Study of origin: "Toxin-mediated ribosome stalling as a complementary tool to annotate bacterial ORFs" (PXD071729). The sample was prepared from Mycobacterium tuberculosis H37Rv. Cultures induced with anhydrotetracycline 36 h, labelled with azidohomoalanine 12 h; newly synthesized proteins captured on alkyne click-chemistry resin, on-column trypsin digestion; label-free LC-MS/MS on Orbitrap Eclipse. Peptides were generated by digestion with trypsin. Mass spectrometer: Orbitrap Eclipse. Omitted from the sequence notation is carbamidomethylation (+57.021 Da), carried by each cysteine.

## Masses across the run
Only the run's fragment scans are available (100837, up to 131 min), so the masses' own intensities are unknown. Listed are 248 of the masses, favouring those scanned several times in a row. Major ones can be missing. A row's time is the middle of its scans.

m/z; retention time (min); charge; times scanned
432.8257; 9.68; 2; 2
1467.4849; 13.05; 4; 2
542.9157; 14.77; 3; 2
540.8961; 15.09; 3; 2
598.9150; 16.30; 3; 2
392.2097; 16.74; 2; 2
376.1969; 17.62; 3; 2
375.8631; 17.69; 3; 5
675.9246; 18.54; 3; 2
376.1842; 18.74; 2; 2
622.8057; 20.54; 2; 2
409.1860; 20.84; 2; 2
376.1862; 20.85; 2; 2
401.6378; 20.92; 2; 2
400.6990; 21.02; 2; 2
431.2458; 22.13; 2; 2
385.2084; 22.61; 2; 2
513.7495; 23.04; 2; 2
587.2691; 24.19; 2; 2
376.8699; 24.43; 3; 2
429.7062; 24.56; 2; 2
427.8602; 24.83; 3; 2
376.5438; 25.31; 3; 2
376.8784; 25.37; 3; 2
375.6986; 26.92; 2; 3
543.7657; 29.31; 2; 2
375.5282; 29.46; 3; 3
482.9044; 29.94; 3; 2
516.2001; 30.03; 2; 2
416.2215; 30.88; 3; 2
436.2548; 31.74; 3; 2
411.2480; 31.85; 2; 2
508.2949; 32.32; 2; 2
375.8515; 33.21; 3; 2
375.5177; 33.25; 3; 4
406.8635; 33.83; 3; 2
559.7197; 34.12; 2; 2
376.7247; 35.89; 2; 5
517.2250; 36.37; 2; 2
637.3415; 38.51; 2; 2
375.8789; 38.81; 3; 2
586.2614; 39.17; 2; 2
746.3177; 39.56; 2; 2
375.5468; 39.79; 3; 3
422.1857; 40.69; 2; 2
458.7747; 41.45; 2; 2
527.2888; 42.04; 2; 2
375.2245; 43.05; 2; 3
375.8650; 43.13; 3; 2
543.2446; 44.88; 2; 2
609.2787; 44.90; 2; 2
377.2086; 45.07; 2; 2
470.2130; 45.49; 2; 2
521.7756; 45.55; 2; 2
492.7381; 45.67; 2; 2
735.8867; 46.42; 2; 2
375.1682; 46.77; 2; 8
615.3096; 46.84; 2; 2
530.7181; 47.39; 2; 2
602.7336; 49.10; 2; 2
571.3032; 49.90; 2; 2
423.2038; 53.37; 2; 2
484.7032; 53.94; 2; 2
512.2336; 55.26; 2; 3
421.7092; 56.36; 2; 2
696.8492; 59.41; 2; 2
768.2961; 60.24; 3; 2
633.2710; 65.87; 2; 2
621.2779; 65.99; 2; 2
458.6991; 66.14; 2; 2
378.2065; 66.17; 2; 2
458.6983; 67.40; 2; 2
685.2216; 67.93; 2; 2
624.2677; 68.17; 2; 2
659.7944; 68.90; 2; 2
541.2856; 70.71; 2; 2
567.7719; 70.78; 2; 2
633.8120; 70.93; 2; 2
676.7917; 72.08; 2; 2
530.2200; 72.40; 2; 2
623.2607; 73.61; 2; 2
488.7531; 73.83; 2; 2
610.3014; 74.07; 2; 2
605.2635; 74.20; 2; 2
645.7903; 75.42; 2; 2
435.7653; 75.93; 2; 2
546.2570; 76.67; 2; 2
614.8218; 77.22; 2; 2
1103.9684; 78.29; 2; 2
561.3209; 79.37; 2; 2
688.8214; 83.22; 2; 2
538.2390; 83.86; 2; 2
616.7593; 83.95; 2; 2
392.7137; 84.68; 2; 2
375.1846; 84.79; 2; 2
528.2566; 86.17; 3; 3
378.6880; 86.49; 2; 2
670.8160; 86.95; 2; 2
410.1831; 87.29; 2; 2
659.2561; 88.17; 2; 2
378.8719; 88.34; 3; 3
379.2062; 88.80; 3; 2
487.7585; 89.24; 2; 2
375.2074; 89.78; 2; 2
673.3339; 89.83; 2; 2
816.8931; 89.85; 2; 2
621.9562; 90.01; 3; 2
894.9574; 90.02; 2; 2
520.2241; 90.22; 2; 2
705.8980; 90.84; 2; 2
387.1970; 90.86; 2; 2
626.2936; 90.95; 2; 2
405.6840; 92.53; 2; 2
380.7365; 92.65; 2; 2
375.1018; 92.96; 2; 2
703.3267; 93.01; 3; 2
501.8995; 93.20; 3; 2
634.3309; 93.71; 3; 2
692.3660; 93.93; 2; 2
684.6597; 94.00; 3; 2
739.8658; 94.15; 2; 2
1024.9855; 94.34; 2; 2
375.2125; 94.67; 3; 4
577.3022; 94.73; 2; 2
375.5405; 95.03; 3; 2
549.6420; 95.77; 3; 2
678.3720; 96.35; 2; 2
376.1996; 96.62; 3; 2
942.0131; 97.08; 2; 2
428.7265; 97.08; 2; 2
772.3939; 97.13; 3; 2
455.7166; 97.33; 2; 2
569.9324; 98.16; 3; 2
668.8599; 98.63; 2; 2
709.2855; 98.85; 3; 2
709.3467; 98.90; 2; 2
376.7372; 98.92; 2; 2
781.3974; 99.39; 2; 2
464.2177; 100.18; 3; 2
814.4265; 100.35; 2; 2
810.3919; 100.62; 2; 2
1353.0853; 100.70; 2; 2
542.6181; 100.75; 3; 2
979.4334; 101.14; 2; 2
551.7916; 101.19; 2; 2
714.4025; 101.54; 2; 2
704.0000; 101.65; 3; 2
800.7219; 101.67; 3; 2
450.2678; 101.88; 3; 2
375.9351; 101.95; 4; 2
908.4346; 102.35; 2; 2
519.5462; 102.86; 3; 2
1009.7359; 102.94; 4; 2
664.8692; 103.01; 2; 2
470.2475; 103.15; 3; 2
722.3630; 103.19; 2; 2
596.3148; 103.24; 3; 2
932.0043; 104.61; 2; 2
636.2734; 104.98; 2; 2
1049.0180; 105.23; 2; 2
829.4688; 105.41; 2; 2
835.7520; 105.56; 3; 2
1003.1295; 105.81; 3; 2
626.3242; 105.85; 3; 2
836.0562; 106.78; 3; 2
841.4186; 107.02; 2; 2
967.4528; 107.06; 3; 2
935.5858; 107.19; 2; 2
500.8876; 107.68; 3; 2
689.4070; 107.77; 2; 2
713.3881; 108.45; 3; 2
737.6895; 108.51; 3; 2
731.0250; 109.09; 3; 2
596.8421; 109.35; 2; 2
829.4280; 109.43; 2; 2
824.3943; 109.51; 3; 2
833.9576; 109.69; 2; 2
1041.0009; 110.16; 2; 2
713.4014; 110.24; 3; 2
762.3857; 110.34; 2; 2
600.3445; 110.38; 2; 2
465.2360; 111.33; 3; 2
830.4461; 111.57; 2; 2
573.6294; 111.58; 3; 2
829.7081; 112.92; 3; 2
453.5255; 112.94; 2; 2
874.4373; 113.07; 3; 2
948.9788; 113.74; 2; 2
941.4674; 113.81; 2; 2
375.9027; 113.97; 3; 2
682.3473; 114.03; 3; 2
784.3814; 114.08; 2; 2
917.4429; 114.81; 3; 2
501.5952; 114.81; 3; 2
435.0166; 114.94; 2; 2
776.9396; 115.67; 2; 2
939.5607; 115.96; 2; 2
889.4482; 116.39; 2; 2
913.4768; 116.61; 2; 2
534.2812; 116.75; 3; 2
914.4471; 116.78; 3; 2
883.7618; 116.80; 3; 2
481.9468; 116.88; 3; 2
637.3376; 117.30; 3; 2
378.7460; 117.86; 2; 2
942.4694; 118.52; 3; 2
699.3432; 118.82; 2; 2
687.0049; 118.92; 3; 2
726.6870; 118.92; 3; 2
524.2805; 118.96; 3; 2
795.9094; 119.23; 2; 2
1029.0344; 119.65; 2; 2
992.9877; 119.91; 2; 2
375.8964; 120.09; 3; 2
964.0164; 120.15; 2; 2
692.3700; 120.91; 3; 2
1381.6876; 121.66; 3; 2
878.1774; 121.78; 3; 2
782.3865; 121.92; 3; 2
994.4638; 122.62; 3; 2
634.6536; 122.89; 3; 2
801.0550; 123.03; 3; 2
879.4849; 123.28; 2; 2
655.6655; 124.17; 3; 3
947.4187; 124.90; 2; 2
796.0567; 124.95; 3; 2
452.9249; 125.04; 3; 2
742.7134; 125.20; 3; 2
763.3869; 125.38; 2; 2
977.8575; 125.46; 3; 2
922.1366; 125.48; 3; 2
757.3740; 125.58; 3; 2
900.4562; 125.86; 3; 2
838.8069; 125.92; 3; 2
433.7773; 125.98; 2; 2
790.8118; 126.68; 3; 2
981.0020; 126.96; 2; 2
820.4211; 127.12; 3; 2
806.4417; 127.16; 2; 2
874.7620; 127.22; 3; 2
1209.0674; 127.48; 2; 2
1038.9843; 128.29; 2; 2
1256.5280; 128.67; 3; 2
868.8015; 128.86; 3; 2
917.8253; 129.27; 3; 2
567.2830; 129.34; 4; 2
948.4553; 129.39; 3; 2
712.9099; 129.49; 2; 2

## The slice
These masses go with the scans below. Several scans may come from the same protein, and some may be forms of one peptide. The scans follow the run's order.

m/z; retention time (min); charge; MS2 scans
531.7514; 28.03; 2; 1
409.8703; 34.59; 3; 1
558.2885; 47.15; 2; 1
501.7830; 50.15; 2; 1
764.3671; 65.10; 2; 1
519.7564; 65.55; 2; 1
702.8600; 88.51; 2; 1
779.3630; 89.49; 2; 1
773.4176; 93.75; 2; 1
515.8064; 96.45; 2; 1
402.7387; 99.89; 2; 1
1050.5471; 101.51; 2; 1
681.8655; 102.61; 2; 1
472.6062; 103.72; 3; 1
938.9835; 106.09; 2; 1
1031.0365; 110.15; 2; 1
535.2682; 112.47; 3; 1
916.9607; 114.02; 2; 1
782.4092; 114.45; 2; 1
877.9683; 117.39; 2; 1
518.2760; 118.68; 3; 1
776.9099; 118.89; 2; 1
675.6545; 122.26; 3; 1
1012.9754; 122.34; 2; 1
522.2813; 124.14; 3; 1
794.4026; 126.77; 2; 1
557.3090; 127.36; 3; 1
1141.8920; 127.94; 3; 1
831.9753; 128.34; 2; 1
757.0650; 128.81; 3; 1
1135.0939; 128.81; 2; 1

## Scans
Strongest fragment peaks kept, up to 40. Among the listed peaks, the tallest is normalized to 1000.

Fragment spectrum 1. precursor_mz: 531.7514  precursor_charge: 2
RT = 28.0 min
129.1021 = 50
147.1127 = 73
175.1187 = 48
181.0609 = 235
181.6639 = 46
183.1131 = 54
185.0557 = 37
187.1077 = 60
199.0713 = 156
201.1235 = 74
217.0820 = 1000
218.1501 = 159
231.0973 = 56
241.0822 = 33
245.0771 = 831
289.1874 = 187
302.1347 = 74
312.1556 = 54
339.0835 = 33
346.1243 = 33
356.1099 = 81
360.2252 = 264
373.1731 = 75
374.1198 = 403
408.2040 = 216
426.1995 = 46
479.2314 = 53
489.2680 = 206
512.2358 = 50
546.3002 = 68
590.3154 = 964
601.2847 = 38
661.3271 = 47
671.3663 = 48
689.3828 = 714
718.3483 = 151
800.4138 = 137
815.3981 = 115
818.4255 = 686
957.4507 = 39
Fragment assignments: y1 at 147.11; y2 at 218.15; y3 at 289.19; y4 at 360.23; y5 at 489.27; y6 at 590.32; y7 at 689.38; y8 at 818.43; b2 at 245.08; b3 at 374.12; y1-H2O at 129.10; y2-NH3 at 201.12; y7-H2O at 671.37; y8-H2O at 800.41; b3-H2O at 356.11; a2 at 217.08; a3 at 346.12; int(TE) at 231.10; int(TEA) at 302.13; int(TEAA) at 373.17
What it could be:
1. DEEVTEAAAK, probability 99%
Source protein: Bifunctional purine biosynthesis protein PurH (purH, P9WHM7)
Probable co-eluting peptide: MDPGDSGQVR, 2+, precursor 531.24. Ions: y1 at 175.12; y5 at 546.30; y6 at 661.33; y7 at 718.35; y8 at 815.40

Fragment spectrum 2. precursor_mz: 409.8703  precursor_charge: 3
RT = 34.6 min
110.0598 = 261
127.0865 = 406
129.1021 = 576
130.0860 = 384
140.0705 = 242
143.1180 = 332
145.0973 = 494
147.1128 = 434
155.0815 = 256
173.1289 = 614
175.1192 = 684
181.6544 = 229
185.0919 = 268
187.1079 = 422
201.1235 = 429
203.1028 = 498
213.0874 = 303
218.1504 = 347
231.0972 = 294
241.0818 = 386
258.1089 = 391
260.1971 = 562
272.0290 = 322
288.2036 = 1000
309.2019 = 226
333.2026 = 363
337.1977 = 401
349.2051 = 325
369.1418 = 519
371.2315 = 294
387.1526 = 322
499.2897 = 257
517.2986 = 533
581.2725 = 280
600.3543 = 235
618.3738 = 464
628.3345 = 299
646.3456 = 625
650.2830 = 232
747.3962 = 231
Fragment assignments: nothing assigned
What it could be: unknown

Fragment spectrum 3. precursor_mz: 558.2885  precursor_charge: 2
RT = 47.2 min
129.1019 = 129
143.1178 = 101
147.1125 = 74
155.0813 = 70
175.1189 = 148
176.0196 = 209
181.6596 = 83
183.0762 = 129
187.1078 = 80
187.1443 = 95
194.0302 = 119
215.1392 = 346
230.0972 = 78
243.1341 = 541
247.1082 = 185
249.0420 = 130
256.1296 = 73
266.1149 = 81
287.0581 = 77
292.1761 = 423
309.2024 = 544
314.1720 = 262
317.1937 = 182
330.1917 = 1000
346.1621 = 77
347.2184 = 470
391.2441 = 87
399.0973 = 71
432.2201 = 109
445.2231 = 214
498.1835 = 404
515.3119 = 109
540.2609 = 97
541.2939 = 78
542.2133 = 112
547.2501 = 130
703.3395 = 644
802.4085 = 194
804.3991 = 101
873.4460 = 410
Fragment assignments: y1 at 175.12; y3 at 317.19; y4 at 432.22; y5 at 547.25; y7 at 703.34; y8 at 802.41; y9 at 873.45; b2 at 243.13; b3 at 314.17; a2 at 215.14
What it could be:
1. LEAVGVDDAAR, probability 99%
Source protein: Possible oxidoreductase (Rv0139, P96816)

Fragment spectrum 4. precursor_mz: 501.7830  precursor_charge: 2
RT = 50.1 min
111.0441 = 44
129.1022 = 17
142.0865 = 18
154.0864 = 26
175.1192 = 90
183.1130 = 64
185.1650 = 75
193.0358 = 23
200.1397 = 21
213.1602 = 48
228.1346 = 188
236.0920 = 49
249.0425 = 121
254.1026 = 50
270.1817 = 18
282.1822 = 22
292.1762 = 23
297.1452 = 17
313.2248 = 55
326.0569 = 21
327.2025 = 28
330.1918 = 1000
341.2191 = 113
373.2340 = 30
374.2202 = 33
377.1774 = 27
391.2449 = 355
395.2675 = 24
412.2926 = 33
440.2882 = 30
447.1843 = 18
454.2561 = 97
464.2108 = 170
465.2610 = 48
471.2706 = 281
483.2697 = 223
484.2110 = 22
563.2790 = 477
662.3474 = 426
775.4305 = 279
Fragment assignments: y1 at 175.12; y3 at 377.18; y4 at 464.21; y5 at 563.28; y6 at 662.35; y7 at 775.43; b3 at 228.13; b4 at 341.22; b5 at 440.29; y4-NH3 at 447.18; a3 at 200.14; a4 at 313.22; a5 at 412.29; int(GVL) at 270.18
What it could be:
1. AGVLVVSSDR, probability 99%
Source protein: ATP synthase gamma chain (atpG, P9WPU9)

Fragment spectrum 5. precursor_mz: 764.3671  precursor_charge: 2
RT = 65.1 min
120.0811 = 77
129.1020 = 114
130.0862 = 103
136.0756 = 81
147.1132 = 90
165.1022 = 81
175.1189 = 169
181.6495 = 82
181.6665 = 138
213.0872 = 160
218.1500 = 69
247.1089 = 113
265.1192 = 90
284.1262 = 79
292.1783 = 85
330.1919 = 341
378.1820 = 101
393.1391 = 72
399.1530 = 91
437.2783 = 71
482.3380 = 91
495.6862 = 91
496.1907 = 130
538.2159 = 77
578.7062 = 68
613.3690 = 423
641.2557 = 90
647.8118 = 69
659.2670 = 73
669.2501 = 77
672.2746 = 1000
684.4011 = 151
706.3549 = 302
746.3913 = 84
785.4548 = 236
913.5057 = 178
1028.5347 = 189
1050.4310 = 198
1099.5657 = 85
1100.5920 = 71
Fragment assignments: y1 at 175.12; y5 at 613.37; y6 at 684.40; y7 at 785.45; y8 at 913.51; y9 at 1028.53; y10 at 1099.57; y12-NH3++ at 647.81; int(PDAD) at 399.15
What it could be:
1. (+42.01)-SSPDADQTAPEVLR, probability 99%
Source protein: DNA ligase A (ligA, P9WNV1)

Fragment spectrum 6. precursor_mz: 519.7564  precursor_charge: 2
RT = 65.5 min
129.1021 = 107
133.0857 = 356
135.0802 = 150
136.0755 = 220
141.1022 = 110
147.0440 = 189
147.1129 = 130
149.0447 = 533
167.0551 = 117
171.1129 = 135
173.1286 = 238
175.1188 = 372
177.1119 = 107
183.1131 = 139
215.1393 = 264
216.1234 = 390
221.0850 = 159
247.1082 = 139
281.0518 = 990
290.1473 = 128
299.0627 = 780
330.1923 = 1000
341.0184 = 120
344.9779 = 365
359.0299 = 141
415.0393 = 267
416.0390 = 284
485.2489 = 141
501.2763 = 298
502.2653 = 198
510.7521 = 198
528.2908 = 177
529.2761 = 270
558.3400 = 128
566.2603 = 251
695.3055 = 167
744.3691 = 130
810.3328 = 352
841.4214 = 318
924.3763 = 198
Fragment assignments: y1 at 175.12; precursor-H2O++ at 510.75; Imm-Y at 136.08
What it could be:
1. QPLCTTYR, probability 60%
2. something else, probability 40%
Source protein: Probable gamma-glutamyltranspeptidase GgtB (Gamma-glutamyltransferase) (Glutamyl transpeptidase) (ggtB, P71750), if the peptide is right

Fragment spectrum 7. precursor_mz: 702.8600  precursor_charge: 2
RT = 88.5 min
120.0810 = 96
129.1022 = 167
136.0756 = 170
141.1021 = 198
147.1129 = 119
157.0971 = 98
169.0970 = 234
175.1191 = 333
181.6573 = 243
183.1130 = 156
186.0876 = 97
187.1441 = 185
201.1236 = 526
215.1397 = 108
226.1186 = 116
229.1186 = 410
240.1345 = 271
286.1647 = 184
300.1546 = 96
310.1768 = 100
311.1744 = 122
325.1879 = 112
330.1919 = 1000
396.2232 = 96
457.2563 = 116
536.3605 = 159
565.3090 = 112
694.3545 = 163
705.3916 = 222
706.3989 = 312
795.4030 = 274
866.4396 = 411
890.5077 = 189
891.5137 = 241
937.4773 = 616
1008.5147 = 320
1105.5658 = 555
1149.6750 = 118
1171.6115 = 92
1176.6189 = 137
Fragment assignments: y1 at 175.12; y4 at 565.31; y5 at 694.35; y6 at 795.40; y7 at 866.44; y8 at 937.48; y9 at 1008.51; y10 at 1105.57; b2 at 229.12; b3 at 300.15; a2 at 201.12; int(AP-CO) at 141.10; int(AP) at 169.10; int(APA) at 240.13; int(APAA) at 311.17; Imm-Y at 136.08
What it could be:
1. EVAPAAATENYLR, probability 99%
Source protein: Probable gamma-glutamyltranspeptidase GgtB (Gamma-glutamyltransferase) (Glutamyl transpeptidase) (ggtB, P71750)

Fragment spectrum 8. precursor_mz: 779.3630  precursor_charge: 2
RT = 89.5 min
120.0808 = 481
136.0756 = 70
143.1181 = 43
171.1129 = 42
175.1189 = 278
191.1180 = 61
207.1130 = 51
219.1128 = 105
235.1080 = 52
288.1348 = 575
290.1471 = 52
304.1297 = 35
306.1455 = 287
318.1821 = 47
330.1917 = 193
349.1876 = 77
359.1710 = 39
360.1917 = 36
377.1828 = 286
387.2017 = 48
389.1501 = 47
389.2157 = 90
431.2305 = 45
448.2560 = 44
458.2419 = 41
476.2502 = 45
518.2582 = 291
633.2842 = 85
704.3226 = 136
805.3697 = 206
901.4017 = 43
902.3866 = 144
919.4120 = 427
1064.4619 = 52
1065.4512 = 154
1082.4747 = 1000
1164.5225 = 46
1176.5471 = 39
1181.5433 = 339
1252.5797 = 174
Fragment assignments: y1 at 175.12; y2 at 290.15; y3 at 389.22; y4 at 518.26; y5 at 633.28; y6 at 704.32; y7 at 805.37; y8 at 919.41; y9 at 1082.47; y10 at 1181.54; y11 at 1252.58; b3 at 306.15; b4 at 377.18; b5 at 476.25; y8-H2O at 901.40; y8-NH3 at 902.39; y9-H2O at 1064.46; y9-NH3 at 1065.45; y10-NH3 at 1164.52; b3-H2O at 288.13; b4-H2O at 359.17; b5-H2O at 458.24; a4 at 349.19; a5 at 448.26; int(AV-CO) at 143.12; int(AV) at 171.11; int(FA-CO) at 191.12; int(SF-CO) at 207.11; int(FA) at 219.11; int(SF) at 235.11; int(FAV) at 318.18; Imm-F at 120.08; Imm-Y at 136.08
What it could be:
1. ASFAVYNTADEVDR, probability 99%
Source protein: Probable cysteine desulfurase (csd, P9WQ69)

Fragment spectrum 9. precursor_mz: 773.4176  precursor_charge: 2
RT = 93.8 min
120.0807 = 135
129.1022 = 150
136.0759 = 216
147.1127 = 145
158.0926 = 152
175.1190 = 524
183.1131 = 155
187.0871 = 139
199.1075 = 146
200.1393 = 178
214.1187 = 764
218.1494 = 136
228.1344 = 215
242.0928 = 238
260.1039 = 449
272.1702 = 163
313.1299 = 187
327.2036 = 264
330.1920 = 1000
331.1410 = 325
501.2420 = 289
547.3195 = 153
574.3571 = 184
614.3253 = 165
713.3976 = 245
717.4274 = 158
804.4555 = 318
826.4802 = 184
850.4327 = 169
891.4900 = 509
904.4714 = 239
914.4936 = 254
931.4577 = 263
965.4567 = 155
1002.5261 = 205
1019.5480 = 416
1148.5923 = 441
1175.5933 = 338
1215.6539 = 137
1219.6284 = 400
Fragment assignments: y1 at 175.12; y5 at 547.32; y7 at 717.43; y8 at 804.46; y9 at 891.49; y10 at 1019.55; y11 at 1148.59; y12 at 1219.63; b2 at 214.12; b3 at 327.20; y1-NH3 at 158.09; y10-NH3 at 1002.53
What it could be:
1. VNLAEQSSGLSAITR, probability 99%
Source protein: Probable gamma-glutamyltranspeptidase GgtB (Gamma-glutamyltransferase) (Glutamyl transpeptidase) (ggtB, P71750)

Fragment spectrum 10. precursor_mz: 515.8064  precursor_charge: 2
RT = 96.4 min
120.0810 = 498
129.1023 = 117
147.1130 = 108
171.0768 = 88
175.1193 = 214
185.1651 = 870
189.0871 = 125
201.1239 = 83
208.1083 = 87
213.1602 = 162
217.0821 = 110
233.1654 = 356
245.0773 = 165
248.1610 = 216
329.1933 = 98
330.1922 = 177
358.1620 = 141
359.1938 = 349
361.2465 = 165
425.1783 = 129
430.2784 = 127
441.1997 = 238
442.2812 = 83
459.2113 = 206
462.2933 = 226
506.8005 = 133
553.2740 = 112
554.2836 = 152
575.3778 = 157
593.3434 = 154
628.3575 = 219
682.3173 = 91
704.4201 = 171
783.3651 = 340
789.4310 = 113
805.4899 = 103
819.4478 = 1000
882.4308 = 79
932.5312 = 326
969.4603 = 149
Fragment assignments: y1 at 175.12; y4 at 430.28; y5 at 593.34; y7 at 805.49; b2-H2O at 208.11; precursor-H2O++ at 506.80
What it could be:
1. QPVLYVVGR, probability 90%
Source protein: ATP synthase gamma chain (atpG, P9WPU9)
Probable co-eluting peptide: VLDELTLTK, 2+, precursor 516.30. Ions: y1 at 147.11; b2 at 213.16; y2 at 248.16; y3 at 361.25; y4 at 462.29; y5 at 575.38; y6 at 704.42; y7 at 819.45; y8 at 932.53

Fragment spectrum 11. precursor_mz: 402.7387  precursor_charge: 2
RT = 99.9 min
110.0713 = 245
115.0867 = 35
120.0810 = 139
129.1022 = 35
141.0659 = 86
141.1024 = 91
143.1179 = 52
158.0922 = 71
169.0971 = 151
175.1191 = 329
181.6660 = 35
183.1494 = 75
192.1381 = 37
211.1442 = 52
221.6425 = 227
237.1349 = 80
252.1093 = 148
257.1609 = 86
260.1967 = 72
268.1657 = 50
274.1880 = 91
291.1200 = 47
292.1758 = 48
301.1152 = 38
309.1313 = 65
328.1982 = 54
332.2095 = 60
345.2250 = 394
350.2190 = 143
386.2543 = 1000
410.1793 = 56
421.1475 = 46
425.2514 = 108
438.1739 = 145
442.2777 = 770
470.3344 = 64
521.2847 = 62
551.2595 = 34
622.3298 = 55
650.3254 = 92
Fragment assignments: nothing assigned
What it could be: not identified
Part of the spectrum fits: LVHNGELPAVR, 3+, precursor 402.23. Ions: y1 at 175.12; y2 at 274.19; y3 at 345.23; b3 at 350.22; y4 at 442.28; b5 at 521.28; b6 at 650.33

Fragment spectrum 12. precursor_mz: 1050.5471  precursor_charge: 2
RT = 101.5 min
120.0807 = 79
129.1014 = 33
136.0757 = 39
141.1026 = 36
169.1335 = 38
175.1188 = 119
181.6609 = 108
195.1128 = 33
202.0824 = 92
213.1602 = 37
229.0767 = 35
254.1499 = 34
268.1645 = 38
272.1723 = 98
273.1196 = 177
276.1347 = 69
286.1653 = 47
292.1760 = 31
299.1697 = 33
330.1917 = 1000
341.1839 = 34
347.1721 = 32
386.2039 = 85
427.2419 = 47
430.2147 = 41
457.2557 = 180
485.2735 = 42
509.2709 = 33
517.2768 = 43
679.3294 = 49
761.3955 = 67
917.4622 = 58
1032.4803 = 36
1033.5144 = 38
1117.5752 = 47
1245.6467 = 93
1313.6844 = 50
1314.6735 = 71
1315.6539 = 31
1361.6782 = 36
Fragment assignments: y1 at 175.12; y9 at 917.46; y11 at 1117.58; y13 at 1245.65; b2 at 202.08; b3 at 273.12; b4 at 386.20; b5 at 485.27; int(NAI) at 299.17
What it could be:
1. SNAIVIAADGATVGVGMGQVNR, probability 90%
Source protein: Bifunctional purine biosynthesis protein PurH (purH, P9WHM7)

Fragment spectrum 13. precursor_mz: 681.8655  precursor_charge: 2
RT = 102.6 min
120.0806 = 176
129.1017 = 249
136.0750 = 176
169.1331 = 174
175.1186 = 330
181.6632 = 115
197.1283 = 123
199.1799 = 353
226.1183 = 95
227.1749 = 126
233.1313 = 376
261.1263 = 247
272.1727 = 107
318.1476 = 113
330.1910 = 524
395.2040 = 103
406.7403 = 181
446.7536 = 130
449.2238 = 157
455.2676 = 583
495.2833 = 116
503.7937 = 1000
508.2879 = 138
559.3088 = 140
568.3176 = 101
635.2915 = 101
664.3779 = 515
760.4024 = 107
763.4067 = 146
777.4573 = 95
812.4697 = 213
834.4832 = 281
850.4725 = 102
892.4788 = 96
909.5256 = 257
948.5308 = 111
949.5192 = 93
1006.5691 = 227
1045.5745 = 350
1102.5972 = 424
Fragment assignments: y1 at 175.12; y3 at 395.20; y4 at 508.29; y6 at 664.38; y7 at 777.46; y8 at 834.48; y9 at 948.53; y10 at 1045.57; y11 at 1102.60; b2 at 261.13; b3 at 318.15; b2-CH4SO at 197.13; a2 at 233.13; Imm-Y at 136.08
What it could be:
1. M(+15.99)LGPNGIGVLYGR, probability 99%
Source protein: Probable cysteine desulfurase (csd, P9WQ69)

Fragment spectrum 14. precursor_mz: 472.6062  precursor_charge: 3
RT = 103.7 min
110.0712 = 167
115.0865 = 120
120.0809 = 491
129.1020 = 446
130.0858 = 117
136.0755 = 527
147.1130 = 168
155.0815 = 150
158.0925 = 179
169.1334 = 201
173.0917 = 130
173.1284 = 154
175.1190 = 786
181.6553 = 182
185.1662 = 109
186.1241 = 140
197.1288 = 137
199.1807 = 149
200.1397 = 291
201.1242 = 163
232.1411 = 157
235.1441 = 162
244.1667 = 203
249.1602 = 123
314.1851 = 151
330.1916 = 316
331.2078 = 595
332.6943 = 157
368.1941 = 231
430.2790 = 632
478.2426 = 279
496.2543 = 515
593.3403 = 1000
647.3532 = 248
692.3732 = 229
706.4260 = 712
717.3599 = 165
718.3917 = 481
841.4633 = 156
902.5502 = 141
Relative to scan 10, the neutral mass is about 385.20 Da heavier. Shared peaks include that scan's y1, y4 and y5.
Fragment assignments: y1 at 175.12; y2 at 232.14; y3 at 331.21; y4 at 430.28; y5 at 593.34; y6 at 706.43; y8 at 902.55; y1-NH3 at 158.09; y3-NH3 at 314.19; b4-H2O at 368.19; b5-H2O at 496.25; b7-H2O at 692.37; a2 at 173.09; int(PV-CO) at 169.13; int(GK) at 186.12; int(PV) at 197.13; Imm-Y at 136.08
What it could be:
1. EAGKQPVLYVVGR, probability 99%
Source protein: ATP synthase gamma chain (atpG, P9WPU9)

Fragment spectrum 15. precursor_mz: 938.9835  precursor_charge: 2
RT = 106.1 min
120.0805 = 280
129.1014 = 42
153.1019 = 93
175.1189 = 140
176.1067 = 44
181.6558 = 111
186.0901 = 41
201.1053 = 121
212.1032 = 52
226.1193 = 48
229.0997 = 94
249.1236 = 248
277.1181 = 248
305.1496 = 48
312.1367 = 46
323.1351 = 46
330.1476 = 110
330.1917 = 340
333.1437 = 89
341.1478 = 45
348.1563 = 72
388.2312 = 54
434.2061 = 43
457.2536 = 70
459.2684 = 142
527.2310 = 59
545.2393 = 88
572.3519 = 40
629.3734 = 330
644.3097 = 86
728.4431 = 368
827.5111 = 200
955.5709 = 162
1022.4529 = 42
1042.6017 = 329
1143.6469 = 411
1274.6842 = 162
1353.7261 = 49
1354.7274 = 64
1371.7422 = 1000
Fragment assignments: y1 at 175.12; y4 at 388.23; y5 at 459.27; y6 at 572.35; y7 at 629.37; y8 at 728.44; y9 at 827.51; y10 at 955.57; y11 at 1042.60; y12 at 1143.65; y13 at 1274.68; y14 at 1371.74; b2 at 277.12; b3 at 348.16; y14-H2O at 1353.73; y14-NH3 at 1354.73; b3-H2O at 330.15; a2 at 249.12; int(PM-CO) at 201.11; int(PM) at 229.10; int(PMTSQ) at 545.24; int(PMTSQV) at 644.31; Imm-F at 120.08
What it could be:
1. FEAGTPMTSQVVGLAAAAR, probability 99%
Source protein: Probable cysteine desulfurase (csd, P9WQ69)

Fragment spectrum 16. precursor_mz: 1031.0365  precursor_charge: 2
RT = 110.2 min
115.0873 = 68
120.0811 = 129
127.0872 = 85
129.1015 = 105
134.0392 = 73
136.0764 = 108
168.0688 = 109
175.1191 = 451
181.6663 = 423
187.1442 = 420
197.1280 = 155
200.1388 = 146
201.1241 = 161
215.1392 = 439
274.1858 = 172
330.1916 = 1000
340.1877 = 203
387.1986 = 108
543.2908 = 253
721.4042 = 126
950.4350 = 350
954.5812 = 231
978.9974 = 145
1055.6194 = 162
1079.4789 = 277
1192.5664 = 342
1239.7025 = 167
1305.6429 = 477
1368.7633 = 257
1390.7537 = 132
Fragment assignments: y1 at 175.12; y2 at 274.19; y9 at 950.44; y10 at 1079.48; y11 at 1192.57; y12 at 1305.64; b2 at 215.14; b2-H2O at 197.13; a2 at 187.14
What it could be:
1. TILASGNVLLESTCGAAEVR, probability 90%
Source protein: DUF1697 domain-containing protein (Rv1154c, O06552)

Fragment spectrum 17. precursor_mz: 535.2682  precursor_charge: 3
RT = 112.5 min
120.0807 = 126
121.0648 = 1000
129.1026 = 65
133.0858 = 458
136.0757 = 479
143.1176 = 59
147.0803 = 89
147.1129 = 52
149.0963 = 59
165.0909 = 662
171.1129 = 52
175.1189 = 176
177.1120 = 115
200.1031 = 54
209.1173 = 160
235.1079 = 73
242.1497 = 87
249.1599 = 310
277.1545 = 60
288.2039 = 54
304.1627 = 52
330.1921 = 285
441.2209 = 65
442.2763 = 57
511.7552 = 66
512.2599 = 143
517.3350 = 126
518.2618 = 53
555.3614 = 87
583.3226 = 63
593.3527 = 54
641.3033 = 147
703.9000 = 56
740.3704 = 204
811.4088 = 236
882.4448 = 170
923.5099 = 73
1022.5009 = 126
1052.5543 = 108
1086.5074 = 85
Fragment assignments: y1 at 175.12; y2 at 304.16; y3 at 441.22; y4 at 512.26; y5 at 641.30; y6 at 740.37; y7 at 811.41; y8 at 882.44; y10 at 1086.51; b2 at 277.15; y10-CH4SO at 1022.50; a2 at 249.16; int(LGA) at 242.15; Imm-Y at 136.08
What it could be:
1. YLGAIGM(+15.99)AAVEAHER, probability 99%
Source protein: Probable cysteine desulfurase (csd, P9WQ69)

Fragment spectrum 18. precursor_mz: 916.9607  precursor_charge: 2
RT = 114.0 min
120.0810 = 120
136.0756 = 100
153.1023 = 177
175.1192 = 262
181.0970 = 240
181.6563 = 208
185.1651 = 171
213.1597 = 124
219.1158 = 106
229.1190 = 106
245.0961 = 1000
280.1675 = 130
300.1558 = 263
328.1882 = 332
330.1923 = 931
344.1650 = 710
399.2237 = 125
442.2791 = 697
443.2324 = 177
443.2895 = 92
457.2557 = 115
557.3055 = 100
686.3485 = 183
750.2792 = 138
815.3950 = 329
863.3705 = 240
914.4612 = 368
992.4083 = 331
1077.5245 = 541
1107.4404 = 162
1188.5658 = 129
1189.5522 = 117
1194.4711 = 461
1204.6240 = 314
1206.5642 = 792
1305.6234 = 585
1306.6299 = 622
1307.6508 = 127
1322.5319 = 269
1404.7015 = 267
Fragment assignments: y1 at 175.12; y4 at 442.28; y5 at 557.31; y6 at 686.35; y7 at 815.40; y8 at 914.46; y9 at 1077.52; y10 at 1206.56; y11 at 1305.62; y12 at 1404.70; y10-H2O at 1188.57; y10-NH3 at 1189.55; int(VVE) at 328.19; int(PM(+15.99)V) at 344.17; int(PM(+15.99)VV) at 443.23; Imm-Y at 136.08; y11 isotope at 1306.63
What it could be:
1. IAPM(+15.99)VVEYVEEDIGPR, probability 99%
Source protein: ATP synthase gamma chain (atpG, P9WPU9)

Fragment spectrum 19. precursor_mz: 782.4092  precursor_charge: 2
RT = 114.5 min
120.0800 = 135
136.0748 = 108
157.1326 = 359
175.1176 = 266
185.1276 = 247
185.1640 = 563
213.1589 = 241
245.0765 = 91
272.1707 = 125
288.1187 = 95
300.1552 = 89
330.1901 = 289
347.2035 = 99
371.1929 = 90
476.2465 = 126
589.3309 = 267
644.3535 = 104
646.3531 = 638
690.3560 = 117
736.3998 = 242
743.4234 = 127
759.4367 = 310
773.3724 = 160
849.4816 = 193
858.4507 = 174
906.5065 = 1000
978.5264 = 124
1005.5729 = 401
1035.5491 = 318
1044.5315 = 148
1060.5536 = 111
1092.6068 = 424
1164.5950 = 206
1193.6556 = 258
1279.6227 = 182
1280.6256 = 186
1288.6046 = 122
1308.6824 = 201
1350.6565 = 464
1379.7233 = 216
Fragment assignments: y1 at 175.12; y5 at 589.33; y6 at 736.40; y7 at 849.48; y8 at 978.53; y9 at 1035.55; y10 at 1164.60; y11 at 1279.62; y12 at 1350.66; b2 at 213.16; a2 at 185.16; int(IAD) at 300.16; Imm-F at 120.08; y11 isotope at 1280.63
What it could be:
1. VIADEGELFALTER at M+1, probability 98%
Source protein: DNA ligase A (ligA, P9WNV1)

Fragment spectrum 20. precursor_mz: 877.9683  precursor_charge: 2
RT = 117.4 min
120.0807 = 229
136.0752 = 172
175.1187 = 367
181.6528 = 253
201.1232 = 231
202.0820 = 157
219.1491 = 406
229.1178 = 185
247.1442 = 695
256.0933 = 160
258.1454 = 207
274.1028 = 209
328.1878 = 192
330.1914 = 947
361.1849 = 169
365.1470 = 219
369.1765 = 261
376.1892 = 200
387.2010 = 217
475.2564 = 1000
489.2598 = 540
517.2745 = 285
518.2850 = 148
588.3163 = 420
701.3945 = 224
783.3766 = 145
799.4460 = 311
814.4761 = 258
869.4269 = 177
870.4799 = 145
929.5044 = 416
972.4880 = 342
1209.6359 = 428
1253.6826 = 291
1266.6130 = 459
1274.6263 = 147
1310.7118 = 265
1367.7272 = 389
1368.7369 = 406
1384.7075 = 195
Fragment assignments: y1 at 175.12; y3 at 361.18; y5 at 517.27; y6 at 588.32; y7 at 701.39; y8 at 814.48; y9 at 929.50; y12 at 1253.68; y13 at 1310.71; y14 at 1367.73; b3 at 274.10; b3-H2O at 256.09; b4-H2O at 369.18; y14 isotope at 1368.74
What it could be:
1. DGTLGGPNLDLLAGVADR at M+1, probability 90%
Source protein: Phosphoribosyl isomerase A (priA, P9WMM5)

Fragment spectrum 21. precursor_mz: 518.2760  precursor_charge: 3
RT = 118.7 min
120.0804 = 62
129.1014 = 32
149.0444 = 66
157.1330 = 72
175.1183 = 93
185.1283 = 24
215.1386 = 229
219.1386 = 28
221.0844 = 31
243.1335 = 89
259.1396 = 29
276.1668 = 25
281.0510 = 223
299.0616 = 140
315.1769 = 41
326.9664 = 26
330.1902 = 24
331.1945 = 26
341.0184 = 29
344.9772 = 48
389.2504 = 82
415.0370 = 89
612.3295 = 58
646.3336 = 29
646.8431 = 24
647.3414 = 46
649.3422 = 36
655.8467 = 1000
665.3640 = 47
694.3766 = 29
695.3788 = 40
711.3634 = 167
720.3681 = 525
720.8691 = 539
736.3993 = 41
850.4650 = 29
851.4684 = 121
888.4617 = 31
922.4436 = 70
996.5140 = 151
Fragment assignments: y1 at 175.12; y2 at 276.17; y3 at 389.25; y5 at 665.36; y6 at 736.40; y8 at 996.51; y10++ at 612.33; y11++ at 655.85; y12++ at 720.37; b2 at 243.13; b8 at 888.46; y2-NH3 at 259.14; y11-H2O++ at 646.84; y12-H2O++ at 711.36; a2 at 215.14; int(SAR) at 315.18; Imm-F at 120.08; y12++ isotope at 720.87
What it could be:
1. LESARPYAFEITR, probability 99%
Source protein: ATP synthase gamma chain (atpG, P9WPU9)

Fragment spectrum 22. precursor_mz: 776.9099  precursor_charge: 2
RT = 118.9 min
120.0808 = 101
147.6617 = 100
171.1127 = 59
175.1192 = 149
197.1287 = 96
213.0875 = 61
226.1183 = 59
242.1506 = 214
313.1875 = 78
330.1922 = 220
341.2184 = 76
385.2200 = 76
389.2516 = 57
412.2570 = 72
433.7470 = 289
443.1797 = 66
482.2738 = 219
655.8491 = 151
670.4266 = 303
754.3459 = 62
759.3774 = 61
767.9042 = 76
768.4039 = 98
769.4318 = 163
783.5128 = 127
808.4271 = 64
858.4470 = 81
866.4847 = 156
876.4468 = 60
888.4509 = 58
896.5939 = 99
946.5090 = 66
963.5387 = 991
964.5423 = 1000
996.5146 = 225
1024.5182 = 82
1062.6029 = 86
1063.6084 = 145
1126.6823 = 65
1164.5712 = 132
Same neutral mass as scan 21, in a different charge state and at about the same time. Shared peaks include that scan's b8, y1, y3, y8 and y11++.
Fragment assignments: y1 at 175.12; y3 at 389.25; y8 at 996.51; y11++ at 655.85; b8 at 888.45; b10 at 1164.57; precursor-H2O++ at 767.90; precursor-NH3++ at 768.40; Imm-F at 120.08
What it could be:
1. LESARPYAFEITR, probability 90%
Source protein: ATP synthase gamma chain (atpG, P9WPU9)
Probable co-eluting peptide: AAVVAYETAFAAVVPPPQIAANR, 3+, precursor 776.09. Ions: b3 at 242.15; b4 at 341.22; b5 at 412.26; y7 at 769.43; y8 at 866.48; b9 at 876.45; y9 at 963.54; y10 at 1062.60

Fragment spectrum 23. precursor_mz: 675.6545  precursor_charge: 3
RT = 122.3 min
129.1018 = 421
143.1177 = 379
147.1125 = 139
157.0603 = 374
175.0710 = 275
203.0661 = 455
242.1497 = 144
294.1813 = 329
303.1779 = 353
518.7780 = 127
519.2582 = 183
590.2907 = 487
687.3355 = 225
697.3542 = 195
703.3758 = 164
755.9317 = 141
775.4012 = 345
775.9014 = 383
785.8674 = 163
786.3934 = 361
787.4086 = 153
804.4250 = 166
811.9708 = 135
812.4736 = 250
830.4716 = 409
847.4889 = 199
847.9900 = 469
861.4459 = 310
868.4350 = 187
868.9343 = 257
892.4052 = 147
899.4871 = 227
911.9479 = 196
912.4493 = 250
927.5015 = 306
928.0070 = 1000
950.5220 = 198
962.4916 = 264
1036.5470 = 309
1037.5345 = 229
Fragment assignments: y1 at 147.11; y2 at 294.18; y5 at 687.34; y7 at 899.49; y8 at 1036.55; y8++ at 518.78; y11++ at 697.35; y13++ at 775.40; y15++ at 868.44; y16++ at 911.95; b2 at 203.07; y1-H2O at 129.10; a2 at 175.07; y13++ isotope at 775.90; y15++ isotope at 868.93; y16++ isotope at 912.45
What it could be:
1. SDSGEGVDELHIVYTEFK, probability 99%
Source protein: ATP synthase gamma chain (atpG, P9WPU9)
Probable co-eluting peptide: LAGLQPVAEALTGTIATDQR, 3+, precursor 675.71. Ions: b3 at 242.15; y2 at 303.18; y5 at 590.29; y6 at 703.38; y7 at 804.43; y8 at 861.45; y9 at 962.49

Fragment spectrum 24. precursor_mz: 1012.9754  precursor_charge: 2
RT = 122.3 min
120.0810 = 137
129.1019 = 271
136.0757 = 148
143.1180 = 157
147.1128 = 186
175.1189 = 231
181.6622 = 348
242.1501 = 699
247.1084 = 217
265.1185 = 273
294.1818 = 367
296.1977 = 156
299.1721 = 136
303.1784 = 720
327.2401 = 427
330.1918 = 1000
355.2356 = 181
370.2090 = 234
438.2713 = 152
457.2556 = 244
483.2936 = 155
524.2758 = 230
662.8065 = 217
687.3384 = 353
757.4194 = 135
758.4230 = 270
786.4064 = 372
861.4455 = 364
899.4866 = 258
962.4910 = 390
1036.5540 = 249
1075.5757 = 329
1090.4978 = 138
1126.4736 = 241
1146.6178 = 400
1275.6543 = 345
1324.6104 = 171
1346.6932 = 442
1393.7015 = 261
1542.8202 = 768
Same neutral mass as scan 23, in a different charge state and at about the same time. Shared peaks include scan 23's y1, y2, y5, y7 and y8.
Fragment assignments: y1 at 147.11; y2 at 294.18; y4 at 524.28; y5 at 687.34; y6 at 786.41; y7 at 899.49; y8 at 1036.55; y11 at 1393.70; b11 at 1126.47; y1-H2O at 129.10; Imm-F at 120.08; Imm-Y at 136.08
What it could be:
1. SDSGEGVDELHIVYTEFK, probability 90%
Source protein: ATP synthase gamma chain (atpG, P9WPU9)
Probable co-eluting peptide: LAGLQPVAEALTGTIATDQR, 2+, precursor 1013.05. Ions: y1 at 175.12; b3 at 242.15; y2 at 303.18; b4 at 355.24; b5 at 483.29; y8 at 861.45; y9 at 962.49; y10 at 1075.58; y11 at 1146.62; y12 at 1275.65; y13 at 1346.69; y15 at 1542.82

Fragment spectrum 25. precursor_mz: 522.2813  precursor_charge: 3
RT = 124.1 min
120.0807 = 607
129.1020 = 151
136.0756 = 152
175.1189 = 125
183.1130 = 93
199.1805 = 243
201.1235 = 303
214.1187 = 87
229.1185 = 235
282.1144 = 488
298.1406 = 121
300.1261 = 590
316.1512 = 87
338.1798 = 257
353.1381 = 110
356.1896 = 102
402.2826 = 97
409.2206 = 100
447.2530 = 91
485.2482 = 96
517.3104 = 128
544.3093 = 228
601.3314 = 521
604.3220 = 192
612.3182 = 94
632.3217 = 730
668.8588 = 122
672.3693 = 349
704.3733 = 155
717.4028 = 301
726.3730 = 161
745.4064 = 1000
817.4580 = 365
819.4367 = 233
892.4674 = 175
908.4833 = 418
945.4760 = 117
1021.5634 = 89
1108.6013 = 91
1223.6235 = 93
Fragment assignments: y3 at 402.28; y4 at 517.31; y7 at 908.48; y8 at 1021.56; y9 at 1108.60; y10 at 1223.62; y10++ at 612.32; y11++ at 668.86; y12++ at 726.37; b2 at 229.12; y1-H2O at 129.10; a2 at 201.12; int(LDS-H2O) at 298.14; int(LDS) at 316.15; Imm-Y at 136.08
What it could be:
1. IDLDSLYLDDRVK, probability 99%
Source protein: Probable cysteine desulfurase (csd, P9WQ69)
Probable co-eluting peptide: RPSGSFIFAGPSGVGK, 3+, precursor 521.95. Ions: y5 at 447.25; b5 at 485.25; y6 at 544.31; y7 at 601.33; y8 at 672.37; y9 at 819.44; b8 at 892.47

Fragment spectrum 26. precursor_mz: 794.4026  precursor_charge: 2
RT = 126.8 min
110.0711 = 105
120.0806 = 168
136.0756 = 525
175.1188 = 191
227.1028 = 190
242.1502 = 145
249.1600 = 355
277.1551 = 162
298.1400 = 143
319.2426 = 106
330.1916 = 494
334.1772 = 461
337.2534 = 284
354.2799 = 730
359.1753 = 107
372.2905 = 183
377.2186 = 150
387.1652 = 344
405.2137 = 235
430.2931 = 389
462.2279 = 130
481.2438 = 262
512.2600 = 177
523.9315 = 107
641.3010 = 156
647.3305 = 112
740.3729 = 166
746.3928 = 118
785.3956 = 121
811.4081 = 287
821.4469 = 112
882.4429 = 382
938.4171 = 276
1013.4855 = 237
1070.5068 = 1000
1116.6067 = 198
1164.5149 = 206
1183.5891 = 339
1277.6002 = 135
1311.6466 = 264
Relative to scan 17, the neutral mass is about 15.99 Da lighter. Recurring here: scan 17's b2, y1, y4, y5, y6, y7 and y8. Shifted by that mass: that scan's y10 to 1070.51.
Fragment assignments: y1 at 175.12; y4 at 512.26; y5 at 641.30; y6 at 740.37; y7 at 811.41; y8 at 882.44; y9 at 1013.49; y10 at 1070.51; y11 at 1183.59; y13 at 1311.65; b2 at 277.16; b3 at 334.18; b4 at 405.21; a2 at 249.16; a4 at 377.22; precursor-H2O++ at 785.40; int(LGA) at 242.15; Imm-H at 110.07; Imm-Y at 136.08
What it could be:
1. YLGAIGMAAVEAHER, probability 99%
Source protein: Probable cysteine desulfurase (csd, P9WQ69)

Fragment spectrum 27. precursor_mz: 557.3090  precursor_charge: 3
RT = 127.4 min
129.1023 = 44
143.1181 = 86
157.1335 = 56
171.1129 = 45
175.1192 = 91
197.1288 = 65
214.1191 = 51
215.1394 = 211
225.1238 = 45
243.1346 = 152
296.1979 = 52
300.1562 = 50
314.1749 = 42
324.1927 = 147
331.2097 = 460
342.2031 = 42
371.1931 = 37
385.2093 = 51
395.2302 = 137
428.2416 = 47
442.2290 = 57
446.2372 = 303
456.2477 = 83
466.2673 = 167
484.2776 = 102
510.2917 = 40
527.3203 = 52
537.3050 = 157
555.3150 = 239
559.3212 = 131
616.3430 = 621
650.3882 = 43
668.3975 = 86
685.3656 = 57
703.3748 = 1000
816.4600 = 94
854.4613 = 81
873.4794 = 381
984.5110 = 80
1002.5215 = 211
Fragment assignments: y1 at 175.12; y3 at 331.21; y4 at 446.24; y5 at 559.32; y6 at 616.34; y7 at 703.37; y8 at 816.46; y9 at 873.48; y10 at 1002.52; b2 at 243.13; b3 at 342.20; b5 at 484.28; b6 at 555.32; b7 at 668.40; b9 at 854.46; y7-H2O at 685.37; y9-H2O++ at 428.24; y10-H2O at 984.51; b2-H2O at 225.12; b3-H2O at 324.19; b4-H2O at 395.23; b5-H2O at 466.27; b6-H2O at 537.31; b7-H2O at 650.39; a2 at 215.14; a6 at 527.32; int(VA-CO) at 143.12; int(VA) at 171.11; int(AAA) at 214.12; int(IEG) at 300.16; int(AIEG) at 371.19; int(AAIE) at 385.21
What it could be:
1. ELVAAAIEGLSGIDGVR, probability 99%
Source protein: Probable cysteine desulfurase (csd, P9WQ69)

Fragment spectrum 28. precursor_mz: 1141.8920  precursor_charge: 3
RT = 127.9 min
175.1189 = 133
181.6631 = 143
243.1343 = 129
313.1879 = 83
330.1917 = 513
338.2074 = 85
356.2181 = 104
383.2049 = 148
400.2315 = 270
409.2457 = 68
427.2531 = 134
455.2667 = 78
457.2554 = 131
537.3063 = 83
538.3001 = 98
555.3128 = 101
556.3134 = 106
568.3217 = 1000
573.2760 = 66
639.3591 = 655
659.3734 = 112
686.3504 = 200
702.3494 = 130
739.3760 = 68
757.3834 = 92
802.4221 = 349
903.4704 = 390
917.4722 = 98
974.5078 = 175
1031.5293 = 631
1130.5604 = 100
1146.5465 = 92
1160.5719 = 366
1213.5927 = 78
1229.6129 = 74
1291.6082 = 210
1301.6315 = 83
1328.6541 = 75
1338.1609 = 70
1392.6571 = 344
Fragment assignments: y1 at 175.12; y3 at 400.23; y5 at 568.32; y6 at 639.36; y7 at 802.42; y8 at 903.47; y9 at 974.51; y10 at 1031.53; y11 at 1160.57; y12 at 1291.61; y13 at 1392.66; b2 at 243.13; b3 at 356.22; b4 at 427.25; b5 at 555.31; b6 at 702.35; y3-NH3 at 383.20; b3-H2O at 338.21; b4-H2O at 409.25; b5-H2O at 537.31; int(LAQ) at 313.19; int(PPFL) at 455.27; int(PPFLT) at 556.31
What it could be:
1. ELLAQM(+15.99)PPFLTGGSMIETVTMEGATYAPAPQR, probability 75%
2. ELLAQMPPFLTGGSM(+15.99)IETVTMEGATYAPAPQR, probability 25%
The site of the modification is ambiguous.
Source protein: Probable cysteine desulfurase (csd, P9WQ69)

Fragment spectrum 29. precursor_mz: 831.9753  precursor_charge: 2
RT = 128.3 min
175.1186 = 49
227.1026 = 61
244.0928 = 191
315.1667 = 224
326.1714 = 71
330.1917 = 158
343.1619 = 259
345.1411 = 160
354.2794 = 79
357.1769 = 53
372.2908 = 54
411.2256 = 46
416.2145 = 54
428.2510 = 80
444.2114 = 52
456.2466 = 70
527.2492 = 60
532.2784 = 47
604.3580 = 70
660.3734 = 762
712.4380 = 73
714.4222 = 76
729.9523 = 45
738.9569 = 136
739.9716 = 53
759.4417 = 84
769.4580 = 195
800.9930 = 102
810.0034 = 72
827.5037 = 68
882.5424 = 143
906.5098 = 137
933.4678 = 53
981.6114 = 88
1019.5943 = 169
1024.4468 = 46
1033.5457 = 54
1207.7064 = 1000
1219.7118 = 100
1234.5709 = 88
Fragment assignments: y1 at 175.12; y6 at 712.44; y7 at 769.46; y8 at 882.54; y9 at 981.61; y11 at 1207.71; y11++ at 604.36; b3 at 244.09; b4 at 343.16; b5 at 456.25; a4 at 315.17; a5 at 428.25; int(PE) at 227.10; int(PEV) at 326.17
What it could be:
1. AGDVIPEVLGPVVELR, probability 99%
Source protein: DNA ligase A (ligA, P9WNV1)

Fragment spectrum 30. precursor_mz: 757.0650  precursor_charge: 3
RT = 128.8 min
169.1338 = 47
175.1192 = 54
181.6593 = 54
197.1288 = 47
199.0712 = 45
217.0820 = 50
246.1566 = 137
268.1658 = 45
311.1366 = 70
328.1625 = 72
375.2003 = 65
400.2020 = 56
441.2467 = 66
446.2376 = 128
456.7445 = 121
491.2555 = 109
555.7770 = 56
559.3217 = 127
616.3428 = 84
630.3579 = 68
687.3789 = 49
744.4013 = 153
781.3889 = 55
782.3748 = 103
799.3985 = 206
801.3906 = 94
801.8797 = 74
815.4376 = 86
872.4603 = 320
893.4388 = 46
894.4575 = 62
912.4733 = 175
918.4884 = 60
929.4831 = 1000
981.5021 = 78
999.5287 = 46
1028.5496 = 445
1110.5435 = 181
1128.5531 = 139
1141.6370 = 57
Fragment assignments: y1 at 175.12; y2 at 246.16; y3 at 375.20; y4 at 446.24; y5 at 559.32; y6 at 630.36; y7 at 744.40; y8 at 815.44; y9 at 872.46; y10 at 929.48; y11 at 1028.55; y12 at 1141.64; b3 at 328.16; b4 at 441.25; b7 at 799.40; b8 at 912.47; b10 at 1128.55; b3-NH3 at 311.14; b7-H2O at 781.39; b7-NH3 at 782.37; b9-H2O at 981.50; b10-H2O at 1110.54; int(SE-H2O) at 199.07; int(SE) at 217.08
What it could be:
1. QAQITQEISEIVGGANALAEAR, probability 99%
Source protein: ATP synthase gamma chain (atpG, P9WPU9)

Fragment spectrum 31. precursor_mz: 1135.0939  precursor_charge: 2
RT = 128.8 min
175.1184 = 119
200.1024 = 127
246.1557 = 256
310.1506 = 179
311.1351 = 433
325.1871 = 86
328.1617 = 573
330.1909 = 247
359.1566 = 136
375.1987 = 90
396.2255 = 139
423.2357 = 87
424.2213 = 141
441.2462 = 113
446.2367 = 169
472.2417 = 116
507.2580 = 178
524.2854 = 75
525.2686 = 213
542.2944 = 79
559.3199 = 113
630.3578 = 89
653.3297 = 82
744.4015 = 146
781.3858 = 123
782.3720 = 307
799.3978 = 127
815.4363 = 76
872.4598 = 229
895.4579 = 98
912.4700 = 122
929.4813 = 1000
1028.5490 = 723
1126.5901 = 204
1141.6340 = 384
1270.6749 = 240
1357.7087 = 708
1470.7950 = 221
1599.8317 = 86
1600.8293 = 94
The same neutral mass as scan 30, at another charge and at about the same time. Recurring here: scan 30's y5, y6, y7, y8, y9, y10, y11 and y12.
Fragment assignments: y1 at 175.12; y2 at 246.16; y3 at 375.20; y4 at 446.24; y5 at 559.32; y6 at 630.36; y7 at 744.40; y8 at 815.44; y9 at 872.46; y10 at 929.48; y11 at 1028.55; y12 at 1141.63; y13 at 1270.67; y14 at 1357.71; y15 at 1470.80; y16 at 1599.83; b2 at 200.10; b3 at 328.16; b4 at 441.25; b5 at 542.29; b7 at 799.40; b3-H2O at 310.15; b3-NH3 at 311.14; b4-H2O at 423.24; b4-NH3 at 424.22; b5-H2O at 524.29; b5-NH3 at 525.27; b6-NH3 at 653.33; b7-H2O at 781.39; b7-NH3 at 782.37; b8-NH3 at 895.46; precursor-NH3++ at 1126.59; int(TQE) at 359.16; int(ITQE) at 472.24; y16 isotope at 1600.83
What it could be:
1. QAQITQEISEIVGGANALAEAR, probability 99%
Source protein: ATP synthase gamma chain (atpG, P9WPU9)

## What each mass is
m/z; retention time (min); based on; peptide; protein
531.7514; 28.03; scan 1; DEEVTEAAAK; purH
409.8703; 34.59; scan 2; unknown; -
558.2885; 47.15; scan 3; LEAVGVDDAAR; Possible oxidoreductase (P96816)
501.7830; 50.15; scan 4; AGVLVVSSDR; atpG
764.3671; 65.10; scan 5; (+42.01)-SSPDADQTAPEVLR; ligA
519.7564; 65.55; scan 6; QPLCTTYR (uncertain); ggtB, if the peptide is right
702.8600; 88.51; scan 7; EVAPAAATENYLR; ggtB
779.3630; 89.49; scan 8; ASFAVYNTADEVDR; csd
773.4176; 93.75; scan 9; VNLAEQSSGLSAITR; ggtB
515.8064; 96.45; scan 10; QPVLYVVGR; atpG
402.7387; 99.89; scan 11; unknown; -
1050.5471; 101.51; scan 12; SNAIVIAADGATVGVGMGQVNR; purH
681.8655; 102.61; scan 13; M(+15.99)LGPNGIGVLYGR; csd
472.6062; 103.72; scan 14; EAGKQPVLYVVGR; atpG
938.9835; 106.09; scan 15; FEAGTPMTSQVVGLAAAAR; csd
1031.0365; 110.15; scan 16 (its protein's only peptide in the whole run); TILASGNVLLESTCGAAEVR; DUF1697 domain-containing protein (O06552) (rests on one peptide)
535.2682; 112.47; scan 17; YLGAIGM(+15.99)AAVEAHER; csd
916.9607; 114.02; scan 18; IAPM(+15.99)VVEYVEEDIGPR; atpG
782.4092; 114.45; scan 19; VIADEGELFALTER at M+1; ligA
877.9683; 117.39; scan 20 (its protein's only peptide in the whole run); DGTLGGPNLDLLAGVADR at M+1; priA (rests on one peptide)
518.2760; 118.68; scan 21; LESARPYAFEITR; atpG
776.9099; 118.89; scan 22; LESARPYAFEITR; atpG
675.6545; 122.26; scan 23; SDSGEGVDELHIVYTEFK; atpG
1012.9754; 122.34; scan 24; SDSGEGVDELHIVYTEFK; atpG
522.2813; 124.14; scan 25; IDLDSLYLDDRVK; csd
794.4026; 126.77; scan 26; YLGAIGMAAVEAHER; csd
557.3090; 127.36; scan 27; ELVAAAIEGLSGIDGVR; csd
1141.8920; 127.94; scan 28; ELLAQM(+15.99)PPFLTGGSMIETVTMEGATYAPAPQR (site uncertain); csd
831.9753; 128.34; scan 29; AGDVIPEVLGPVVELR; ligA
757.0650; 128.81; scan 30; QAQITQEISEIVGGANALAEAR; atpG
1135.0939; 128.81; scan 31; QAQITQEISEIVGGANALAEAR; atpG

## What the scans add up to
- Scans 1 and 12: 2 peptides of Bifunctional purine biosynthesis protein PurH (purH, P9WHM7). These scans cover residues 426-447 and 499-508 of its 523 residues.
- Scans 4, 10, 14, 18, 21, 22, 23, 24, 30 and 31: 7 peptides of ATP synthase gamma chain (atpG, P9WPU9). These scans cover residues 40-52, 77-86, 109-121, 173-190, 202-217 and 284-305 of its 305 residues.
- Scans 5, 19 and 29: 3 peptides of DNA ligase A (ligA, P9WNV1). These scans cover residues 2-15, 390-405 and 478-491 of its 691 residues.
- Scans 7 and 9: 2 peptides of Probable gamma-glutamyltranspeptidase GgtB (Gamma-glutamyltransferase) (Glutamyl transpeptidase) (ggtB, P71750). These scans cover residues 147-159 and 607-621 of its 643 residues. Scan 6 may belong here too.
- Scans 8, 13, 15, 17, 25, 26, 27 and 28: 7 peptides of Probable cysteine desulfurase (csd, P9WQ69). These scans cover residues 161-173, 234-246, 248-330 and 389-402 of its 417 residues.